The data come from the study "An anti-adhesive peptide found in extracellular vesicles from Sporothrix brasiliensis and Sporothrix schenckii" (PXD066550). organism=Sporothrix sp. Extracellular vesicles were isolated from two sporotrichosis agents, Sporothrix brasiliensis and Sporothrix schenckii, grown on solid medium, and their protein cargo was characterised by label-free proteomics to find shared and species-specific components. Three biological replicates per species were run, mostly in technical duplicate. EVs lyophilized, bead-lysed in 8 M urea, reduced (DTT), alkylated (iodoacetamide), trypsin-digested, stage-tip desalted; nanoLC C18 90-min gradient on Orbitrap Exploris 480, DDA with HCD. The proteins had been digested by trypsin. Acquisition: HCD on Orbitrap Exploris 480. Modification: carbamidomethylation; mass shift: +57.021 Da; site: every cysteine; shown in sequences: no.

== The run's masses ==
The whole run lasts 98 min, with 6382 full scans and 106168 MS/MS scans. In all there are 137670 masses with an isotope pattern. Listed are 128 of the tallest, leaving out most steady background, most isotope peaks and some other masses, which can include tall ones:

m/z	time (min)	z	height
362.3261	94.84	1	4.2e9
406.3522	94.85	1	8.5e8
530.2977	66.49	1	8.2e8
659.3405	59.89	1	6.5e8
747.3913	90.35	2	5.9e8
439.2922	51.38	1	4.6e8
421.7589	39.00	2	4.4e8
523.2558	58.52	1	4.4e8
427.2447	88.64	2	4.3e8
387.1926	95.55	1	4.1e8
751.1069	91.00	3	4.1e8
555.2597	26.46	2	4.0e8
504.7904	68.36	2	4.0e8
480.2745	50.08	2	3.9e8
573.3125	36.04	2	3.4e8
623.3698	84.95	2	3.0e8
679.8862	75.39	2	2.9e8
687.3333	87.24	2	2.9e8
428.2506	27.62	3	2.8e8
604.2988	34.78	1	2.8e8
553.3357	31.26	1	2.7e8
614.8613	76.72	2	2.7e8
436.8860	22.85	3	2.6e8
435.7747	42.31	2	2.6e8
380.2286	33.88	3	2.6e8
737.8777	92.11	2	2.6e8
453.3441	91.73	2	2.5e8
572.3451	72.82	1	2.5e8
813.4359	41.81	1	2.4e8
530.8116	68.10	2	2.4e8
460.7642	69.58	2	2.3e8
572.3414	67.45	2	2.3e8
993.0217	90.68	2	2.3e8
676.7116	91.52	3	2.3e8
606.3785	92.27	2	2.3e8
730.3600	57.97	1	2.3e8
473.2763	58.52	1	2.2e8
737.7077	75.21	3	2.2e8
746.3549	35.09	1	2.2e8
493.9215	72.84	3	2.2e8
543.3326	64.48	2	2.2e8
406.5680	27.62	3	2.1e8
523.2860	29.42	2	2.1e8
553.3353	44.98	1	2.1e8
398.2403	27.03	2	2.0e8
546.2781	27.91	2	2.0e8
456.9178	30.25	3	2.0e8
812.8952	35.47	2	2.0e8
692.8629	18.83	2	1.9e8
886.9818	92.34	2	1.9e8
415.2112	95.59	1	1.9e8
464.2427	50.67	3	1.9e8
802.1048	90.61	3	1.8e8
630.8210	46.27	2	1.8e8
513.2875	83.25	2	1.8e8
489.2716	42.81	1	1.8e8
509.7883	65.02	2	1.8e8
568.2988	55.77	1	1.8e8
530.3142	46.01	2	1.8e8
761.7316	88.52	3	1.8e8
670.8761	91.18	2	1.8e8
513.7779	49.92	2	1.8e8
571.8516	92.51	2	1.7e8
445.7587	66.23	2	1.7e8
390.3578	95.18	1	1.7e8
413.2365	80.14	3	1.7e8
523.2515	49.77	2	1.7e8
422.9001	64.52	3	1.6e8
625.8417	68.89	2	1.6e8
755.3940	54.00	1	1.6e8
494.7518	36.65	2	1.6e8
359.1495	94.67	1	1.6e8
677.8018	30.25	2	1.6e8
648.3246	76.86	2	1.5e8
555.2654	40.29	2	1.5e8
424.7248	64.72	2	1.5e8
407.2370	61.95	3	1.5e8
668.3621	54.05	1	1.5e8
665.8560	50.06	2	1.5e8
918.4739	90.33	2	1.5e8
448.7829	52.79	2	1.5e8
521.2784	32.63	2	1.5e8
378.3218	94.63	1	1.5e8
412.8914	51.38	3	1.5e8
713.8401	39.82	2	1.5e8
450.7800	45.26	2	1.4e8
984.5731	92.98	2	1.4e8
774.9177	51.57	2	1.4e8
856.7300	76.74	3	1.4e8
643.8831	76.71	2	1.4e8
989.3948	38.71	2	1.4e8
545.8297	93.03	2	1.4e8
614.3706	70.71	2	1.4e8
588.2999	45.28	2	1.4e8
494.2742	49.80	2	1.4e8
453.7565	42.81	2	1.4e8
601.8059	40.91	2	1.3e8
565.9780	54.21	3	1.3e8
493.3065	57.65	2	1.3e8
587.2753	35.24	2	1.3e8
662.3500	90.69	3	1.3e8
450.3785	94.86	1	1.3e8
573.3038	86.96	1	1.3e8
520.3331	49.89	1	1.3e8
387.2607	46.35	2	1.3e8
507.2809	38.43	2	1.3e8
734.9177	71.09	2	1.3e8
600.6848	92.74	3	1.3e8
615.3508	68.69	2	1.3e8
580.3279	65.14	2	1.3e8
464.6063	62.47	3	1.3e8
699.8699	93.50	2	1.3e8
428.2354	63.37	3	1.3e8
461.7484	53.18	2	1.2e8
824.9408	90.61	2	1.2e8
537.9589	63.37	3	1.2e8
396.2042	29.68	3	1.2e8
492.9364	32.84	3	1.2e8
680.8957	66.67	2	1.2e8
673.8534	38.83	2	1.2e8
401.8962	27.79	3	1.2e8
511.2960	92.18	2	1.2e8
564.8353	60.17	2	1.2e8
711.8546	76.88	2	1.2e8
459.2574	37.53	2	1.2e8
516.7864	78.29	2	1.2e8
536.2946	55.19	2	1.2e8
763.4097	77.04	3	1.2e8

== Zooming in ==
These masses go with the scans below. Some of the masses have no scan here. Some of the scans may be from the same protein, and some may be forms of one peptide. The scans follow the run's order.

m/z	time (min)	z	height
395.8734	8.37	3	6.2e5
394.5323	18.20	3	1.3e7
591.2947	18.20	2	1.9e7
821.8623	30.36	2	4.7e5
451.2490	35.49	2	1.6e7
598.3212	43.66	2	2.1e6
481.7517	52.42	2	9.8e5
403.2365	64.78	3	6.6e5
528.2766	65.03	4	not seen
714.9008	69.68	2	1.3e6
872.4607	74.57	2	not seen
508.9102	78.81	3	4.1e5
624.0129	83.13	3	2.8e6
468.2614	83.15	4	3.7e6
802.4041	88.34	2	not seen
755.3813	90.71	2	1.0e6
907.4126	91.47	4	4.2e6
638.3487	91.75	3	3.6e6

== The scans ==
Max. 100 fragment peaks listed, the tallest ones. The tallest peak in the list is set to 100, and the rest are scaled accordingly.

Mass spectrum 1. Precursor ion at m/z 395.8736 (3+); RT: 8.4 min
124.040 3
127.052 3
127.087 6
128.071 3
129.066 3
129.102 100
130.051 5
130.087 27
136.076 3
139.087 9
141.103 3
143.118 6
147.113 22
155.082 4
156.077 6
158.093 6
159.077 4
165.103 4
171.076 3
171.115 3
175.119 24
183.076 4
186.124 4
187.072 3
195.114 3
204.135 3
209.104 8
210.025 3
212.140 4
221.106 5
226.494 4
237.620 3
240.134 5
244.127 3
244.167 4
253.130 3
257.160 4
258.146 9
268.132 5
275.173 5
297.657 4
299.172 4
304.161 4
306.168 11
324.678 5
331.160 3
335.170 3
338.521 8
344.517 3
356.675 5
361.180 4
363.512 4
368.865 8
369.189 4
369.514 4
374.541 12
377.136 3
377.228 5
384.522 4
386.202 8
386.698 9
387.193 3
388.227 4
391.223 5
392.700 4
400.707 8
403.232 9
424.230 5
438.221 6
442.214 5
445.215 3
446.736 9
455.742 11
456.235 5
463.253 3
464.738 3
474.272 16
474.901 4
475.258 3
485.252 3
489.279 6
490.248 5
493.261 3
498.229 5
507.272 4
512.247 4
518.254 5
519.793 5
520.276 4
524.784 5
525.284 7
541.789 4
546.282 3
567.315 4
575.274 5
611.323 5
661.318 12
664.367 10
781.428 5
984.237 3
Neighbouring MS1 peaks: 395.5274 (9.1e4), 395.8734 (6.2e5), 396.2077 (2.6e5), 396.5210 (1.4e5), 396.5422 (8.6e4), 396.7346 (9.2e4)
Top hit: M(+15.99)KEGIHAQQK
Certainty: confident
From: Alpha-S1-casein (CSN1S1, P02662, Bos taurus), a common contaminant
Identified fragments: 129.102 y1-H2O+, 130.087 y1-NH3+, 147.113 y1+, 212.140 b2-CH4SO+, 257.160 y2-H2O+, 258.146 y2-NH3+, 275.173 y2+, 297.657 y5-NH3++, 306.168 y5++, 356.675 b6++, 374.541 precursor-CH4SO+++, 386.202 y3-NH3+, 391.223 y7++, 403.232 y3+, 446.736 y8-H2O++, 455.742 y8++, 474.272 y4+, 519.793 y9++, 611.323 y5+, 781.428 y7+

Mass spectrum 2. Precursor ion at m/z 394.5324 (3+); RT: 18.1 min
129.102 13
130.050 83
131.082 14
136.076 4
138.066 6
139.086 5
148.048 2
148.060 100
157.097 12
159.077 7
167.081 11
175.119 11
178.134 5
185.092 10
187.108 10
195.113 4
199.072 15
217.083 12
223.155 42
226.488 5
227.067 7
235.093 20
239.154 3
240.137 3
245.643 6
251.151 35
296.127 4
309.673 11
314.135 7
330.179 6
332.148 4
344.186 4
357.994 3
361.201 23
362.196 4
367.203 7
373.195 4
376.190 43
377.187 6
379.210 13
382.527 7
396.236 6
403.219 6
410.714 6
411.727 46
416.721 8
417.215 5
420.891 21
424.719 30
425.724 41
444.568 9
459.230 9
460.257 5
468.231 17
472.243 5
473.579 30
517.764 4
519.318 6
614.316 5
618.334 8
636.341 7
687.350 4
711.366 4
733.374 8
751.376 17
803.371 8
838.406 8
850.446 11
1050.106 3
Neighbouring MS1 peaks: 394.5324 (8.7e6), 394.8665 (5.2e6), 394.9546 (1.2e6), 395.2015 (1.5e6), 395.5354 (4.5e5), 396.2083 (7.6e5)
Top hit: HIQKEDVPSE
Certainty: confident
From: Alpha-S1-casein (CSN1S1, P02662, Bos taurus), a common contaminant
Identified fragments: 130.050 y1-H2O+, 148.060 y1+, 157.097 internal PS-CO, 167.081 internal PS-H2O, 185.092 internal PS, 217.083 y2-H2O+, 223.155 a2+, 235.093 y2+, 245.643 b4-NH3++, 251.151 b2+, 309.673 b5-H2O++, 314.135 y3-H2O+, 332.148 y3+, 361.201 b3-H2O+, 376.190 b6++, 379.210 b3+, 416.721 b7-H2O++, 417.215 b7-NH3++, 425.724 b7++, 472.243 internal KEDV, 517.764 b9++, 618.334 b5-H2O+, 636.341 b5+, 733.374 b6-H2O+, 751.376 b6+, 803.371 y7+, 850.446 b7+

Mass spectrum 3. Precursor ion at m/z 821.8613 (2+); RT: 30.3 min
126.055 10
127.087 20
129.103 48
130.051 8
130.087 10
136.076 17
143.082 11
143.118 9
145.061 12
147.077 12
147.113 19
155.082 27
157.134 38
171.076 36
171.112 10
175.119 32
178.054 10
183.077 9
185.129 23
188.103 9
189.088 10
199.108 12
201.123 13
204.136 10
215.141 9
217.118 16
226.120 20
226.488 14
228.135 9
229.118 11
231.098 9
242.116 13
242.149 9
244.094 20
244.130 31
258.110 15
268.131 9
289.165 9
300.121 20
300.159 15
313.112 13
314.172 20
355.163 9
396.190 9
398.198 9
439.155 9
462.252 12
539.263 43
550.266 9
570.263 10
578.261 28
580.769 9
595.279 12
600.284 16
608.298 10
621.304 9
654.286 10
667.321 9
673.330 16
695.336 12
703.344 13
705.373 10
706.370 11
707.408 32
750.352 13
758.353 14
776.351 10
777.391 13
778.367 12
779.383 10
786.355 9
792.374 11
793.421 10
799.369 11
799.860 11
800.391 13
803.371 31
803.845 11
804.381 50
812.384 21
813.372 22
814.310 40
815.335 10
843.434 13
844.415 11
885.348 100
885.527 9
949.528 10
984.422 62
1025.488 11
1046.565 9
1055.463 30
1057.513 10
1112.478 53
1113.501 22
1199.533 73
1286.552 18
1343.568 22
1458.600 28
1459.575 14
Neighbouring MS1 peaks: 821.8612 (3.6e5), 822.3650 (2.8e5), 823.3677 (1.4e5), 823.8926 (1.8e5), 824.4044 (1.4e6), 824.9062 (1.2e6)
Top hit: IADGSSGAVACDSYNR
Certainty: confident
From: Beta-glucosidase (SEUCBS140593_008092, A0ABP0CJ74, Sporothrix eucalyptigena)
Identified fragments: 136.076 Y immonium, 157.134 a2+, 175.119 y1+, 185.129 b2+, 228.135 internal GAV, 242.149 internal AVA, 244.094 internal ADG, 289.165 y2+, 300.159 b3+, 539.263 y4+, 570.263 b7-H2O+, 654.286 y5+, 758.353 b9+, 814.310 y6+, 885.348 y7+, 984.422 y8+, 1055.463 y9+, 1112.478 y10+, 1199.533 y11+, 1286.552 y12+, 1343.568 y13+, 1458.600 y14+

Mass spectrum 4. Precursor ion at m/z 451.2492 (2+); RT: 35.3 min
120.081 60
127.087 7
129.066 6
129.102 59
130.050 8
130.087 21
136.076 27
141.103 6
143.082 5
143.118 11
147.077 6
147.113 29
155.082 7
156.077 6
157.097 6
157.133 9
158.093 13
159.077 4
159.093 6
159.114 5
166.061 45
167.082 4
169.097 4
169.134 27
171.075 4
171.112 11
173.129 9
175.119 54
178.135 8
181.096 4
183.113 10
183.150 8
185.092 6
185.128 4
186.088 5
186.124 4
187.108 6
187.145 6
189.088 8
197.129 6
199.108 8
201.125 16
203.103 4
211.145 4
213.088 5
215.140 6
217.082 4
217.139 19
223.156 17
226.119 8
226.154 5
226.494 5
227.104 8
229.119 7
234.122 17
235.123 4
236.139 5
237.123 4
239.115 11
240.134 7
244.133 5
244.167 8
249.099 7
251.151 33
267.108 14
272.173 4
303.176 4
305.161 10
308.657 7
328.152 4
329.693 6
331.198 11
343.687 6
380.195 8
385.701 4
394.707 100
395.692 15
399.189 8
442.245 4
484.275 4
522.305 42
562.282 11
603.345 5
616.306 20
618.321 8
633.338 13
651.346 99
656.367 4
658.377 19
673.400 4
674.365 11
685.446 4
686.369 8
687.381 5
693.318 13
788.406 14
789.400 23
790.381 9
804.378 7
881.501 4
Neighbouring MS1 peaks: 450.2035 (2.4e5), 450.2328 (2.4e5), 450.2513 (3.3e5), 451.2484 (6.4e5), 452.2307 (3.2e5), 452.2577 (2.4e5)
Top hit: IHESLFR
Certainty: doubtful
From: Plectin/eS10 N-terminal domain-containing protein (SEUCBS140593_008358, A0ABP0CMD7, Sporothrix eucalyptigena), if the peptide is right
Identified fragments: 120.081 F immonium, 158.093 y1-NH3+, 175.119 y1+, 223.156 a2+, 251.151 b2+, 305.161 y2-NH3+, 380.195 b3+, 385.701 y6-H2O++, 394.707 y6++, 442.245 precursor-H2O++, 522.305 y4+, 633.338 y5-H2O+, 651.346 y5+, 788.406 y6+

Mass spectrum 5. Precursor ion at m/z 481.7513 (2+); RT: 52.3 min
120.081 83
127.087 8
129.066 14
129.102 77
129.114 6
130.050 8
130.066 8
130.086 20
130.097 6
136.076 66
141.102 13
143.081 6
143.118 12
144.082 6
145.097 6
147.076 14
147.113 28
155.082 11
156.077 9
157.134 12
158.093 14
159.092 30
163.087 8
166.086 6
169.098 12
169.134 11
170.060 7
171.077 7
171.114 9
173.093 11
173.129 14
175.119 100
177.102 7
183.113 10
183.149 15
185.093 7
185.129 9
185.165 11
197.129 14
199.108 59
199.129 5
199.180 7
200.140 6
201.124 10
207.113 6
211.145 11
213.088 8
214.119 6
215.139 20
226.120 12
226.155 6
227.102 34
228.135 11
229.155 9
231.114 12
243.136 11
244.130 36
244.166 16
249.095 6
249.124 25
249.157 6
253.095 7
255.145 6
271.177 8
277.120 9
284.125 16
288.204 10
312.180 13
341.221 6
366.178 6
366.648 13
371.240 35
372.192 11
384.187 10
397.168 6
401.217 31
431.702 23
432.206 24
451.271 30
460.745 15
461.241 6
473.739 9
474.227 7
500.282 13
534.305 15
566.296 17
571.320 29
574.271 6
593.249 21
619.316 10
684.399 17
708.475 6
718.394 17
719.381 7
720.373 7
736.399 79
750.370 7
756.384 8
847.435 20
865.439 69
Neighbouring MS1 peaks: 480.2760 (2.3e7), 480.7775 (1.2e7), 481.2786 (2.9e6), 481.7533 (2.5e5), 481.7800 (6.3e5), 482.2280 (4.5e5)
Top hit: PEGLDYLR
Certainty: confident
From: Plectin/eS10 N-terminal domain-containing protein (SEUCBS140593_008358, A0ABP0CMD7, Sporothrix eucalyptigena)
Identified fragments: 129.114 R immonium, 136.076 Y immonium, 158.093 y1-NH3+, 175.119 y1+, 199.108 a2+, 227.102 b2+, 271.177 y2-NH3+, 284.125 b3+, 288.204 y2+, 451.271 y3+, 566.296 y4+, 718.394 y6-H2O+, 719.381 y6-NH3+, 736.399 y6+, 847.435 y7-H2O+, 865.439 y7+

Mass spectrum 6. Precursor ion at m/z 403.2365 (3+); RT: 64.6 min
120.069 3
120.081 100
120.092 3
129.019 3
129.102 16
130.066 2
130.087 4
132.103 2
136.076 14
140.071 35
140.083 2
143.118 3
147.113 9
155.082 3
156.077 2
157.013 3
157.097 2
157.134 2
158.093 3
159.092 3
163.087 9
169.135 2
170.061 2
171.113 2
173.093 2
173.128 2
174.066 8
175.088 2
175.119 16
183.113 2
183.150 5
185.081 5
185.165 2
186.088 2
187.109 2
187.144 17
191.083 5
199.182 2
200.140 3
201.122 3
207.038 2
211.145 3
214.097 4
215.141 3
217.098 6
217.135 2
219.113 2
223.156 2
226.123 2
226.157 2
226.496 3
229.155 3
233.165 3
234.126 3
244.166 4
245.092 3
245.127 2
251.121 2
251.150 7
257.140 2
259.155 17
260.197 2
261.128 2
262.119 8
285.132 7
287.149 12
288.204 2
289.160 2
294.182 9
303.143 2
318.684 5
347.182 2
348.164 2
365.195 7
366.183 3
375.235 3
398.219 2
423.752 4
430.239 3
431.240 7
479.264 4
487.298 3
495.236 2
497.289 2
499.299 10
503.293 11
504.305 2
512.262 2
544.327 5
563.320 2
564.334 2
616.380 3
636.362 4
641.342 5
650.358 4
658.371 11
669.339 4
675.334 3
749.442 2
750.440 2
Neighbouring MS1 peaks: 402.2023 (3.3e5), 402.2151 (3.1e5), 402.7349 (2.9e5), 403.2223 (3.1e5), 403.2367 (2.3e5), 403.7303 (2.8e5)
Top hit: TLFPLHPNLR
Certainty: confident
From: Deoxyribose-phosphate aldolase (SEPCBS57363_006145, A0ABP0E1F1, Sporothrix epigloea)
Identified fragments: 120.081 F immonium, 158.093 y1-NH3+, 175.119 y1+, 187.144 a2+, 215.141 b2+, 288.204 y2+, 318.684 y5++, 423.752 y7++, 497.289 y8++, 499.299 y4+, 636.362 y5+, 749.442 y6+

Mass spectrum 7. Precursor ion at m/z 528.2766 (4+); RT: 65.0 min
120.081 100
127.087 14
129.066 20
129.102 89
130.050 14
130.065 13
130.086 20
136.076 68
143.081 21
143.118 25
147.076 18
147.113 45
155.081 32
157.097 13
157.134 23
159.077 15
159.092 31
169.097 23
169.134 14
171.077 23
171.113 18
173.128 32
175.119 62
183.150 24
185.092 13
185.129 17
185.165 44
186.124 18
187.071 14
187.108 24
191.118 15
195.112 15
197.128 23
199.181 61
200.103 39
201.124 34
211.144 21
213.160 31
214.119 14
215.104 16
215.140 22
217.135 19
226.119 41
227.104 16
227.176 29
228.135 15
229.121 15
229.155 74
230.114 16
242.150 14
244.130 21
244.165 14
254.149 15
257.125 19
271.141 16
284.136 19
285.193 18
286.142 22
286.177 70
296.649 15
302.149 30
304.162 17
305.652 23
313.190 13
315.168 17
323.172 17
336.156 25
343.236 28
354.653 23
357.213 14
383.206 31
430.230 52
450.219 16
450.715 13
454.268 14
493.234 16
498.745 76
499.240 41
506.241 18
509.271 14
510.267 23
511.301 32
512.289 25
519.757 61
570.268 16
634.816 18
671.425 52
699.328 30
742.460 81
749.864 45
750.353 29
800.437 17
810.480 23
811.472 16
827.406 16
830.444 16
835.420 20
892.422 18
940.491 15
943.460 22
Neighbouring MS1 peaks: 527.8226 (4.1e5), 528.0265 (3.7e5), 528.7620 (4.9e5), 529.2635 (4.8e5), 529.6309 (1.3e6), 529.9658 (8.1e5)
Top hit: ILVDAVTEAQELKEHEER with an M+1 precursor
Certainty: fairly confident
From: Ribosomal protein S15 (SEPCBS57363_004286, A0ABP0DR78, Sporothrix epigloea)
Identified fragments: 175.119 y1+, 199.181 a2+, 227.176 b2+, 304.162 y2+, 570.268 y4+, 634.816 y10++, 699.328 y11++, 749.864 y12++, 827.406 y6+, 830.444 b15-NH3++, 892.422 y15++, 940.491 y7+

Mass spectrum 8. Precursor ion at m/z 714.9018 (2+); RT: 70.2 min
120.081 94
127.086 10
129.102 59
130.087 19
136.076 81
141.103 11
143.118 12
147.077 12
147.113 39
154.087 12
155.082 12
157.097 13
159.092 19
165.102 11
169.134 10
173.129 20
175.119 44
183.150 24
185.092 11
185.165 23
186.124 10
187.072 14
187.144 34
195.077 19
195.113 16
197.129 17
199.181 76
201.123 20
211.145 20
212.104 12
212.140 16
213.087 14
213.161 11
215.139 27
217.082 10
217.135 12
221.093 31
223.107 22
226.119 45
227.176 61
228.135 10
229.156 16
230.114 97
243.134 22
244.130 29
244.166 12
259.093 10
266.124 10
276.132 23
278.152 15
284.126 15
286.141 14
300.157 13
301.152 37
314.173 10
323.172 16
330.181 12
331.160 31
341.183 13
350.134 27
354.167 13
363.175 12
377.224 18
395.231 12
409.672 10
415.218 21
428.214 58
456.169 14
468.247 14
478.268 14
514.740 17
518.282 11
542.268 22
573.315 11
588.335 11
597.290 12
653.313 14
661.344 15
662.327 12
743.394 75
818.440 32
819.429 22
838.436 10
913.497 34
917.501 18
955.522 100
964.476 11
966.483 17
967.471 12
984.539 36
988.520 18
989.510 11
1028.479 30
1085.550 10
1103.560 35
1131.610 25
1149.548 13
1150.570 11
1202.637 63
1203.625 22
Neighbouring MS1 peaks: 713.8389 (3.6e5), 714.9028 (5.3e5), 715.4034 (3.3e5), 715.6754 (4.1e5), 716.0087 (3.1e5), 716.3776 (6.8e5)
Top hit: ILVDAVTEAQELK
Certainty: confident
From: Ribosomal protein S15 (SEPCBS57363_004286, A0ABP0DR78, Sporothrix epigloea)
Identified fragments: 129.102 y1-H2O+, 130.087 y1-NH3+, 147.113 y1+, 199.181 a2+, 227.176 b2+, 588.335 y5+, 818.440 y7+, 917.501 y8+, 988.520 y9+, 1085.550 y10-H2O+, 1103.560 y10+, 1202.637 y11+

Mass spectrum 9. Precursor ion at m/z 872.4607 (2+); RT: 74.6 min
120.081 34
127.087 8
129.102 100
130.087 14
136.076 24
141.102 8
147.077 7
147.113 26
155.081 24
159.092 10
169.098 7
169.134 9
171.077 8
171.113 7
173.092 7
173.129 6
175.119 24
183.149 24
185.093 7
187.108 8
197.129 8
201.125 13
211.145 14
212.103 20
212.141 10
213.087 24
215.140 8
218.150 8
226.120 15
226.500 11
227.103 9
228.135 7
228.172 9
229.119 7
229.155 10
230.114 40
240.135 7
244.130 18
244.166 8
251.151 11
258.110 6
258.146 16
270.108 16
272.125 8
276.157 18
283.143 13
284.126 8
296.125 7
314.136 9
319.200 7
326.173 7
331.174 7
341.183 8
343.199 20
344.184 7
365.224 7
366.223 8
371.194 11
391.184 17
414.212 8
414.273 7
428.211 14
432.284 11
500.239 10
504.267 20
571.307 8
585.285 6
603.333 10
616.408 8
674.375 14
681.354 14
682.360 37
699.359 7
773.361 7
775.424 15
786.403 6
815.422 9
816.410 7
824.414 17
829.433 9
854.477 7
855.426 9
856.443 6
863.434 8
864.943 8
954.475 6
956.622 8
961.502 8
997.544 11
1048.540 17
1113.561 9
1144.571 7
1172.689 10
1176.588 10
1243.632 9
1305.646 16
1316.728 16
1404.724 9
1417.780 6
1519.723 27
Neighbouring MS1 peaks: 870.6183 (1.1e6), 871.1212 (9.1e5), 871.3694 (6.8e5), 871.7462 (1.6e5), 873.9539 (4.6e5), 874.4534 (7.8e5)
Top hit: GGPDTGSSEVQIALLTAK
Certainty: leaning
Lower-ranked matches: GGPDTGSSEVQIAILTAK - doubtful
Leucine and isoleucine cannot be told apart here.
From: Ribosomal protein S15 (SEPCBS57363_004286, A0ABP0DR78, Sporothrix epigloea)
Identified fragments for the first candidate: 129.102 y1-H2O+, 130.087 y1-NH3+, 147.113 y1+, 201.125 y2-NH3+, 212.103 b3+, 218.150 y2+, 319.200 y3+, 414.273 y4-H2O+, 432.284 y4+, 616.408 y6+, 815.422 y16++, 956.622 y9+, 1172.689 y11+, 1316.728 y13+, 1417.780 y14+

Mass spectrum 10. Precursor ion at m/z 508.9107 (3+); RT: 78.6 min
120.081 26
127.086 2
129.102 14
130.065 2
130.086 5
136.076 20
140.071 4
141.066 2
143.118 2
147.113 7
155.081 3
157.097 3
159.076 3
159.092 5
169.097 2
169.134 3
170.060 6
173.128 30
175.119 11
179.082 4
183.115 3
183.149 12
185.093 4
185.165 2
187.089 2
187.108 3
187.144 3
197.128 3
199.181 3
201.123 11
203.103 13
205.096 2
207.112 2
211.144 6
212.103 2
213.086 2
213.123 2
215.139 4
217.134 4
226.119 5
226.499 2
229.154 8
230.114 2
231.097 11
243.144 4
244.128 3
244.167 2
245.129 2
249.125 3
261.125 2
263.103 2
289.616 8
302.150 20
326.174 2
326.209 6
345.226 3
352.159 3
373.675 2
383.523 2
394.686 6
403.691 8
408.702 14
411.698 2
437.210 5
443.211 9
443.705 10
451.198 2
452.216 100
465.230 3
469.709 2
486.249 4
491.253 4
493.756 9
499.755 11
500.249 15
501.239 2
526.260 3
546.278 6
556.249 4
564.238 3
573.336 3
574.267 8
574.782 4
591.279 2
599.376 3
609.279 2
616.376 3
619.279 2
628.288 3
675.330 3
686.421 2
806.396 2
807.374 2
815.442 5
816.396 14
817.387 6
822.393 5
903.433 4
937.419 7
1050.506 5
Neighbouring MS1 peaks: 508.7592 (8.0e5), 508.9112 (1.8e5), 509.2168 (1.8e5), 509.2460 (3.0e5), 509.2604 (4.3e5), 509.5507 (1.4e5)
Top hit: TEFPLDFEHYAR
Certainty: confident
From: Beta-glucosidase (SEUCBS140593_008092, A0ABP0CJ74, Sporothrix eucalyptigena)
Identified fragments: 120.081 F immonium, 136.076 Y immonium, 175.119 y1+, 203.103 a2+, 213.086 b2-H2O+, 231.097 b2+, 411.698 y6++, 546.278 y4+, 675.330 y5+, 822.393 y6+, 937.419 y7+, 1050.506 y8+

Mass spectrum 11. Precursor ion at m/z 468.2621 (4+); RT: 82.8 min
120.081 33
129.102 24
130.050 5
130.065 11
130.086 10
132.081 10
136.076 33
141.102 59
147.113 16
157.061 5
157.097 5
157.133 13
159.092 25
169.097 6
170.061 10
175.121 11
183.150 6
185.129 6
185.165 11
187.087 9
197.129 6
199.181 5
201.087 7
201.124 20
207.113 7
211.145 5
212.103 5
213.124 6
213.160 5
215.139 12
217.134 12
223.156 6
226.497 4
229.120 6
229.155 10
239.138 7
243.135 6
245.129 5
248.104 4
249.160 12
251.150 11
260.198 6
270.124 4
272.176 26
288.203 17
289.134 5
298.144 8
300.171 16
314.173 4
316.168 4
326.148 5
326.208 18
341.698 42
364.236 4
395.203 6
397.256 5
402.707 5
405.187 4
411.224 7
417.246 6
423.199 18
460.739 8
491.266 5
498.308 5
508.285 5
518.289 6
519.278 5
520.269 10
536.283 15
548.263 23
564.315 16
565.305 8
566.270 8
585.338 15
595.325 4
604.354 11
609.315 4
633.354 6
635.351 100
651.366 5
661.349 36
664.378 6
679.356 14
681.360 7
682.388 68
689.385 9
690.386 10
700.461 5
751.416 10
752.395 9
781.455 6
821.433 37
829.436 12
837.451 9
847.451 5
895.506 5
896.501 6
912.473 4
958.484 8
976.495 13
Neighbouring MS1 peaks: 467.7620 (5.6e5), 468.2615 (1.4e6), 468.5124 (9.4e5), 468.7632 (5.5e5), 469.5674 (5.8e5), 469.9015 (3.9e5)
Top hit: EWLHLPAEIVPSTHIK
Certainty: confident
From: Plectin/eS10 N-terminal domain-containing protein (SEUCBS140593_008358, A0ABP0CMD7, Sporothrix eucalyptigena)
Identified fragments: 129.102 y1-H2O+, 130.086 y1-NH3+, 147.113 y1+, 159.092 W immonium, 260.198 y2+, 314.173 internal AEI, 326.148 internal STH, 341.698 y6++, 364.236 internal LHL, 397.256 y3+, 411.224 internal LPAE, 423.199 internal PSTH, 498.308 y4+, 536.283 b9-H2O++, 548.263 b4-H2O+, 566.270 b4+, 585.338 y5+, 651.366 a5+, 661.349 b5-H2O+, 664.378 y6-H2O+, 679.356 b5+, 682.388 y6+, 781.455 y7+, 829.436 b7-H2O+, 847.451 b7+, 958.484 b8-H2O+, 976.495 b8+

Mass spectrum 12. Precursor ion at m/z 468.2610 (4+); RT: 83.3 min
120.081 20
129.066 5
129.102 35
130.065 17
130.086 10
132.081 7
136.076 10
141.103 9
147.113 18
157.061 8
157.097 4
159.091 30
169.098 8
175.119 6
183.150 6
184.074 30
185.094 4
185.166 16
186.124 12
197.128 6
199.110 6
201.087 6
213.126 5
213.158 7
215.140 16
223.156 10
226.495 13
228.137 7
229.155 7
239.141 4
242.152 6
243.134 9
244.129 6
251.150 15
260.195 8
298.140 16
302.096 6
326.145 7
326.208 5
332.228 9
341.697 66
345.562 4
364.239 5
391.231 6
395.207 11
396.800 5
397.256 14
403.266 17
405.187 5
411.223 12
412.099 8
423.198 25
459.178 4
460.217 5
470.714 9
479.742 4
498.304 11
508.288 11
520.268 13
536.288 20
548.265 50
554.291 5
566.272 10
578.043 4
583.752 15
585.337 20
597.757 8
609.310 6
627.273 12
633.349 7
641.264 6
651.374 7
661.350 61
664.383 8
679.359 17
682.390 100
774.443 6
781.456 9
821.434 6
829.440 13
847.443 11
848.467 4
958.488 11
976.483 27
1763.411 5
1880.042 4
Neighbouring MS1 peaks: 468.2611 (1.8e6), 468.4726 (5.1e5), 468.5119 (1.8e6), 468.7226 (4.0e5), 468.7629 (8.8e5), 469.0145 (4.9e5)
The same precursor as scan 11. The peaks in common include scan 11's y1+, y2+, y3+, y4+, y5+, y6+, y6++ and y7+.
Top hit: EWLHLPAEIVPSTHIK
Certainty: confident
From: Plectin/eS10 N-terminal domain-containing protein (SEUCBS140593_008358, A0ABP0CMD7, Sporothrix eucalyptigena)
Identified fragments: 129.102 y1-H2O+, 130.086 y1-NH3+, 141.103 internal PA-CO, 147.113 y1+, 157.097 internal PS-CO, 159.091 W immonium, 169.098 internal PA, 185.094 internal PS, 185.166 internal IV-CO, 197.128 internal VP, 201.087 internal AE, 213.158 internal IV, 215.140 internal EI-CO, 223.156 internal LH-CO, 228.137 y6+++, 243.134 internal EI, 251.150 internal LH, 260.195 y2+, 298.140 internal PAE, 326.145 internal STH, 341.697 y6++, 391.231 y7++, 397.256 y3+, 411.223 internal LPAE, 423.198 internal PSTH, 479.742 b8-H2O++, 498.304 y4+, 536.288 b9-H2O++, 548.265 b4-H2O+, 566.272 b4+, 585.337 y5+, 661.350 b5-H2O+, 664.383 y6-H2O+, 679.359 b5+, 682.390 y6+, 781.456 y7+, 829.440 b7-H2O+, 847.443 b7+, 958.488 b8-H2O+, 976.483 b8+

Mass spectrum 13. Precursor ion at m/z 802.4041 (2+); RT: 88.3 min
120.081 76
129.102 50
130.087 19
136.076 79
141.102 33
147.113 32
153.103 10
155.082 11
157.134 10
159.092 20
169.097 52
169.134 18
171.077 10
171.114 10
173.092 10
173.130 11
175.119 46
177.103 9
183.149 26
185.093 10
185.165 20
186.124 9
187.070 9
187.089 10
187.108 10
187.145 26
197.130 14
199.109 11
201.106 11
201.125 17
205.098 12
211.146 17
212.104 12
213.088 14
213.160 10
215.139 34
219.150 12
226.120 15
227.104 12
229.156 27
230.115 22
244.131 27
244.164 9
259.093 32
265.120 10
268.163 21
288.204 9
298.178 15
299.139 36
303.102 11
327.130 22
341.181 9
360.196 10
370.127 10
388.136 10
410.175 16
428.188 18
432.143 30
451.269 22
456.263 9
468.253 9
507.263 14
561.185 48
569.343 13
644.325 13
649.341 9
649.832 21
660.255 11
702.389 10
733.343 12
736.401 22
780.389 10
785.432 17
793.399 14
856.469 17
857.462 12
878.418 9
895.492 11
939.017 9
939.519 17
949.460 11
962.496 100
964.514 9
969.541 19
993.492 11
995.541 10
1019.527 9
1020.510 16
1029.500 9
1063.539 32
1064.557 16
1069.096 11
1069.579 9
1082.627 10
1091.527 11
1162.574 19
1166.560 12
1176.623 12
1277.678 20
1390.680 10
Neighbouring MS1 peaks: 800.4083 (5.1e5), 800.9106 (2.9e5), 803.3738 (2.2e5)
Relative to scan 5, this peptide measures about 641.31 Da heavier. The peaks in common include scan 5's y1+, y2+, y3+ and y6+.
Top hit: YYTLTPEGLDYLR
Certainty: confident
From: Plectin/eS10 N-terminal domain-containing protein (SEUCBS140593_008358, A0ABP0CMD7, Sporothrix eucalyptigena)
Identified fragments: 136.076 Y immonium, 175.119 y1+, 288.204 y2+, 299.139 a2+, 327.130 b2+, 360.196 y6-NH3++, 410.175 b3-H2O+, 428.188 b3+, 451.269 y3+, 736.401 y6+, 793.399 precursor-H2O++, 962.496 y8+, 1020.510 b9-H2O+, 1063.539 y9+, 1176.623 y10+, 1277.678 y11+

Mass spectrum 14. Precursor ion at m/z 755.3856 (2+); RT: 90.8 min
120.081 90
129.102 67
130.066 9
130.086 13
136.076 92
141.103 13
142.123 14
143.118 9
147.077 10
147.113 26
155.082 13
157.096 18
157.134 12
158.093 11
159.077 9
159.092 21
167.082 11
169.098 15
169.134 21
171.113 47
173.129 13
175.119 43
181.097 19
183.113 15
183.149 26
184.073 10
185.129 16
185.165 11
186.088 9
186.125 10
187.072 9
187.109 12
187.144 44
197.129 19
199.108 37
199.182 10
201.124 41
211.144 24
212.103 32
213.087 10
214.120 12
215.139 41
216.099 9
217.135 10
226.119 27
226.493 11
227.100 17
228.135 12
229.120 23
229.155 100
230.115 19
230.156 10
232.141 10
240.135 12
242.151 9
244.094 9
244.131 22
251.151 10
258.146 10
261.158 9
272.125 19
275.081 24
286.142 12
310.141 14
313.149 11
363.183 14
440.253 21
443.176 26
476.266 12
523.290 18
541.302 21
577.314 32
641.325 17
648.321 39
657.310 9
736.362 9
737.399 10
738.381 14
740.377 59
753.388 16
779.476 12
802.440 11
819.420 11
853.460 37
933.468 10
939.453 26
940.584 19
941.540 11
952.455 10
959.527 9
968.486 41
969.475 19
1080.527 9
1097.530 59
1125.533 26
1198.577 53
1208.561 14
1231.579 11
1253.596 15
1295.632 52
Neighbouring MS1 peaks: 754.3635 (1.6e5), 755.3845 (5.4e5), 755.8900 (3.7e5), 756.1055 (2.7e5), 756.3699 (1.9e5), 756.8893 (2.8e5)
Top hit: LTPTEDLYTLMGR
Certainty: confident
From: Uncharacterized protein (SEUCBS140593_004599, A0ABP0BR49, Sporothrix eucalyptigena)
Identified fragments: 136.076 Y immonium, 158.093 y1-NH3+, 175.119 y1+, 187.144 a2+, 197.129 b2-H2O+, 215.139 b2+, 232.141 y2+, 363.183 y3+, 443.176 internal PTED, 476.266 y4+, 577.314 y5+, 648.321 y11++, 657.310 b6+, 740.377 y6+, 853.460 y7+, 968.486 y8+, 1097.530 y9+, 1198.577 y10+, 1295.632 y11+

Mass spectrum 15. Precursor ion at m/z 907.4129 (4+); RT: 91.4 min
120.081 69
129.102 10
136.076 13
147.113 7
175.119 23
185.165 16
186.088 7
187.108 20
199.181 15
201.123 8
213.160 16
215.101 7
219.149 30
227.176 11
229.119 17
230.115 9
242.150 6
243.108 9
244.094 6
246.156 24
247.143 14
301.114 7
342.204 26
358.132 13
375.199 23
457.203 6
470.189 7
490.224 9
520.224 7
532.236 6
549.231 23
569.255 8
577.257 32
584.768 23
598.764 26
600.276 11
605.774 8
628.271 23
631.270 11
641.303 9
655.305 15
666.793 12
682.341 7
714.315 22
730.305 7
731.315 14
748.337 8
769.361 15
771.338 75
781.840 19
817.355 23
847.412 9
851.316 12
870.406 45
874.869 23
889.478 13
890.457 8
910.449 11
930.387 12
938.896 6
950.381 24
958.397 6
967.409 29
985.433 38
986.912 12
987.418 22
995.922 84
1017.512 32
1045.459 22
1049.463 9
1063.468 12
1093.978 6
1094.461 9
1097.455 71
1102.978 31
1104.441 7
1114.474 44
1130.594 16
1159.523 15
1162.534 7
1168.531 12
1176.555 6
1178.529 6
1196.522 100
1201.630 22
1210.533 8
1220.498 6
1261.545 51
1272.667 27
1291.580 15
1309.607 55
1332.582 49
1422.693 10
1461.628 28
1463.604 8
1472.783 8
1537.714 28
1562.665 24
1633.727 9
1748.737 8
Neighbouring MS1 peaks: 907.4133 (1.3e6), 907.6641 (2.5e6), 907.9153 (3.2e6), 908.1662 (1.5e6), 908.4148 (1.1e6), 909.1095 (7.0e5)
Top hit: FVDEHPGGEEVLLDVGGQDATEAFEDVGHSDEAR
Certainty: confident
From: Cytochrome b5 heme-binding domain-containing protein (SEPCBS119000_000180, A0ABP0D423, Sporothrix epigloea)
Identified fragments: 120.081 F immonium, 175.119 y1+, 186.088 internal GQ, 187.108 internal VD-CO, 199.181 internal LL-CO, 201.123 internal EV-CO, 215.101 internal VD, 219.149 a2+, 227.176 internal LL, 229.119 internal EV, 243.108 internal GGQ, 244.094 internal QD, 246.156 y2+, 247.143 b2+, 301.114 internal GQD, 342.204 internal EVL, 375.199 y3+, 470.189 internal PGGEE, 490.224 y4+, 549.231 b10++, 569.255 internal PGGEEV, 577.257 y5+, 598.764 b11++, 600.276 a5+, 628.271 b5+, 631.270 y11++, 655.305 b12++, 666.793 y12++, 714.315 y6+, 731.315 y13++, 769.361 b14++, 771.338 y7+, 781.840 y14++, 817.355 y15++, 847.412 b16++, 870.406 y8+, 874.869 y16++, 930.387 y17-NH3++, 938.896 y17++, 958.397 y18-H2O++, 967.409 y18++, 985.433 y9+, 986.912 y19-H2O++, 987.418 y19-NH3++, 995.922 y19++, 1045.459 y20++, 1094.461 y21-NH3++, 1097.455 b10+, 1102.978 y21++, 1114.474 y10+, 1159.523 y22++, 1168.531 a11+, 1196.522 b11+, 1261.545 y11+, 1309.607 b12+, 1332.582 y12+, 1422.693 b13+, 1461.628 y13+, 1537.714 b14+, 1562.665 y14+, 1748.737 y16+
Probable second peptide in the scan: VLQSLAAIGIVEVDEEK, 2+, precursor 907.00. Ions: 147.113 y1+, 213.160 b2+, 520.224 y4+, 748.337 y6+, 1017.512 y9+, 1130.594 y10+, 1201.630 y11+, 1272.667 y12+, 1472.783 y14+

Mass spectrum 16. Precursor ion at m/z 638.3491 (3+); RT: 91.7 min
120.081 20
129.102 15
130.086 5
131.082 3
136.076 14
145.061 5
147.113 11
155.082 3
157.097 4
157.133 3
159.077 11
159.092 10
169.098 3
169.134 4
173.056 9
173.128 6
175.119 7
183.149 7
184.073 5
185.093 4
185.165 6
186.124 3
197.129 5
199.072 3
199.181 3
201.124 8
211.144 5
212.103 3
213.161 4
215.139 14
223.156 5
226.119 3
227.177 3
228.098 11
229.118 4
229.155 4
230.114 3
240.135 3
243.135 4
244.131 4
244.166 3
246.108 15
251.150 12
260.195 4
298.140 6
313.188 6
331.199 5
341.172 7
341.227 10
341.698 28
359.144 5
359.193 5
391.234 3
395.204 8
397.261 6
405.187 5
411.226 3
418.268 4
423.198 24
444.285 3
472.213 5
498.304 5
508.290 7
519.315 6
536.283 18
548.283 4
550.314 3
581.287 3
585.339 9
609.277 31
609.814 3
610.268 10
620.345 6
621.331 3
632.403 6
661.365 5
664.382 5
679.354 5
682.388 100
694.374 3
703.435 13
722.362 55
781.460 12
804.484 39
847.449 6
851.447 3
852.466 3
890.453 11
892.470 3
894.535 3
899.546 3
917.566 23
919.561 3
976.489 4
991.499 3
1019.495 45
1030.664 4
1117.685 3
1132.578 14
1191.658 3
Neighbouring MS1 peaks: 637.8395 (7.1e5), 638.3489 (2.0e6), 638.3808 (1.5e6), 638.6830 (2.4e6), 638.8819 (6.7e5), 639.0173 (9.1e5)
Against scan 11, the neutral mass is about 43.01 Da heavier. Shared peaks include scan 11's y1+, y2+, y4+, y5+, y6+, y6++ and y7+. Shifted by that mass: scan 11's b4+ to 609.277, b5+ to 722.362, b7+ to 890.453, b8+ to 1019.495.
Top hit: (+43.01)-EWLHLPAEIVPSTHIK
Certainty: fairly confident
From: Plectin/eS10 N-terminal domain-containing protein (SEUCBS140593_008358, A0ABP0CMD7, Sporothrix eucalyptigena)
Identified fragments: 129.102 y1-H2O+, 130.086 y1-NH3+, 145.061 a1+, 147.113 y1+, 157.097 internal PS-CO, 159.092 W immonium, 169.098 internal PA, 169.134 internal VP-CO, 173.056 b1+, 183.149 internal LP-CO, 185.093 internal PS, 185.165 internal IV-CO, 197.129 internal VP, 211.144 internal LP, 213.161 internal IV, 215.139 internal EI-CO, 223.156 internal LH-CO, 243.135 internal EI, 251.150 internal LH, 260.195 y2+, 298.140 internal PAE, 341.698 y6++, 391.234 y7++, 411.226 internal LPAE, 423.198 internal PSTH, 498.304 y4+, 536.283 internal PSTHI, 550.314 internal WLHL, 581.287 a4+, 585.339 y5+, 609.277 b4+, 664.382 y6-H2O+, 682.388 y6+, 722.362 b5+, 781.460 y7+, 890.453 b7+, 894.535 y8+, 991.499 a8+, 1019.495 b8+, 1132.578 b9+

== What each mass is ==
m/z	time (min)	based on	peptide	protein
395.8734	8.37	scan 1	M(+15.99)KEGIHAQQK	CSN1S1 of Bos taurus, a contaminant
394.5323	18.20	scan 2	HIQKEDVPSE	CSN1S1 of Bos taurus, a contaminant
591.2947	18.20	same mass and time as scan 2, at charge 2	HIQKEDVPSE	CSN1S1 of Bos taurus, a contaminant
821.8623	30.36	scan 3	IADGSSGAVACDSYNR	Beta-glucosidase (A0ABP0CJ74)
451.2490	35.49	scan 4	IHESLFR (only a guess)	Plectin/eS10 N-terminal domain-containing protein (A0ABP0CMD7), if the peptide is right
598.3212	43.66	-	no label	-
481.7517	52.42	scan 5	PEGLDYLR	Plectin/eS10 N-terminal domain-containing protein (A0ABP0CMD7)
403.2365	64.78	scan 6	TLFPLHPNLR	Deoxyribose-phosphate aldolase (A0ABP0E1F1)
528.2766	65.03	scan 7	ILVDAVTEAQELKEHEER with an M+1 precursor	Ribosomal protein S15 (A0ABP0DR78)
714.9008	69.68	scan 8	ILVDAVTEAQELK	Ribosomal protein S15 (A0ABP0DR78)
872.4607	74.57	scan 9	GGPDTGSSEVQIALLTAK (I or L uncertain)	Ribosomal protein S15 (A0ABP0DR78)
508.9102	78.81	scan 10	TEFPLDFEHYAR	Beta-glucosidase (A0ABP0CJ74)
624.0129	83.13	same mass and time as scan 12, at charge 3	EWLHLPAEIVPSTHIK	Plectin/eS10 N-terminal domain-containing protein (A0ABP0CMD7)
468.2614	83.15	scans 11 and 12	EWLHLPAEIVPSTHIK	Plectin/eS10 N-terminal domain-containing protein (A0ABP0CMD7)
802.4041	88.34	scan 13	YYTLTPEGLDYLR	Plectin/eS10 N-terminal domain-containing protein (A0ABP0CMD7)
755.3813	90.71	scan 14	LTPTEDLYTLMGR	Uncharacterized protein (A0ABP0BR49)
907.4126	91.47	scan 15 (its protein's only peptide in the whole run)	FVDEHPGGEEVLLDVGGQDATEAFEDVGHSDEAR	Cytochrome b5 heme-binding domain-containing protein (A0ABP0D423) (rests on one peptide)
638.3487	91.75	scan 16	(+43.01)-EWLHLPAEIVPSTHIK	Plectin/eS10 N-terminal domain-containing protein (A0ABP0CMD7)

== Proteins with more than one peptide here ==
- Scans 1 and 2: 2 peptides of Alpha-S1-casein (CSN1S1, P02662, Bos taurus), a common contaminant. These scans cover residues 95-104 and 138-147 of its 214 residues.
- Scans 3 and 10: 2 peptides of Beta-glucosidase (SEUCBS140593_008092, A0ABP0CJ74, Sporothrix eucalyptigena). These scans cover residues 42-57 and 138-149 of its 477 residues.
- Scans 5, 11, 12, 13 and 16: 3 peptides of Plectin/eS10 N-terminal domain-containing protein (SEUCBS140593_008358, A0ABP0CMD7, Sporothrix eucalyptigena). These scans cover residues 64-92 of its 164 residues. Scan 4 may belong here too.
- Scans 7, 8 and 9: 3 peptides of Ribosomal protein S15 (SEPCBS57363_004286, A0ABP0DR78, Sporothrix epigloea). These scans cover residues 156-173 and 234-251 of its 318 residues.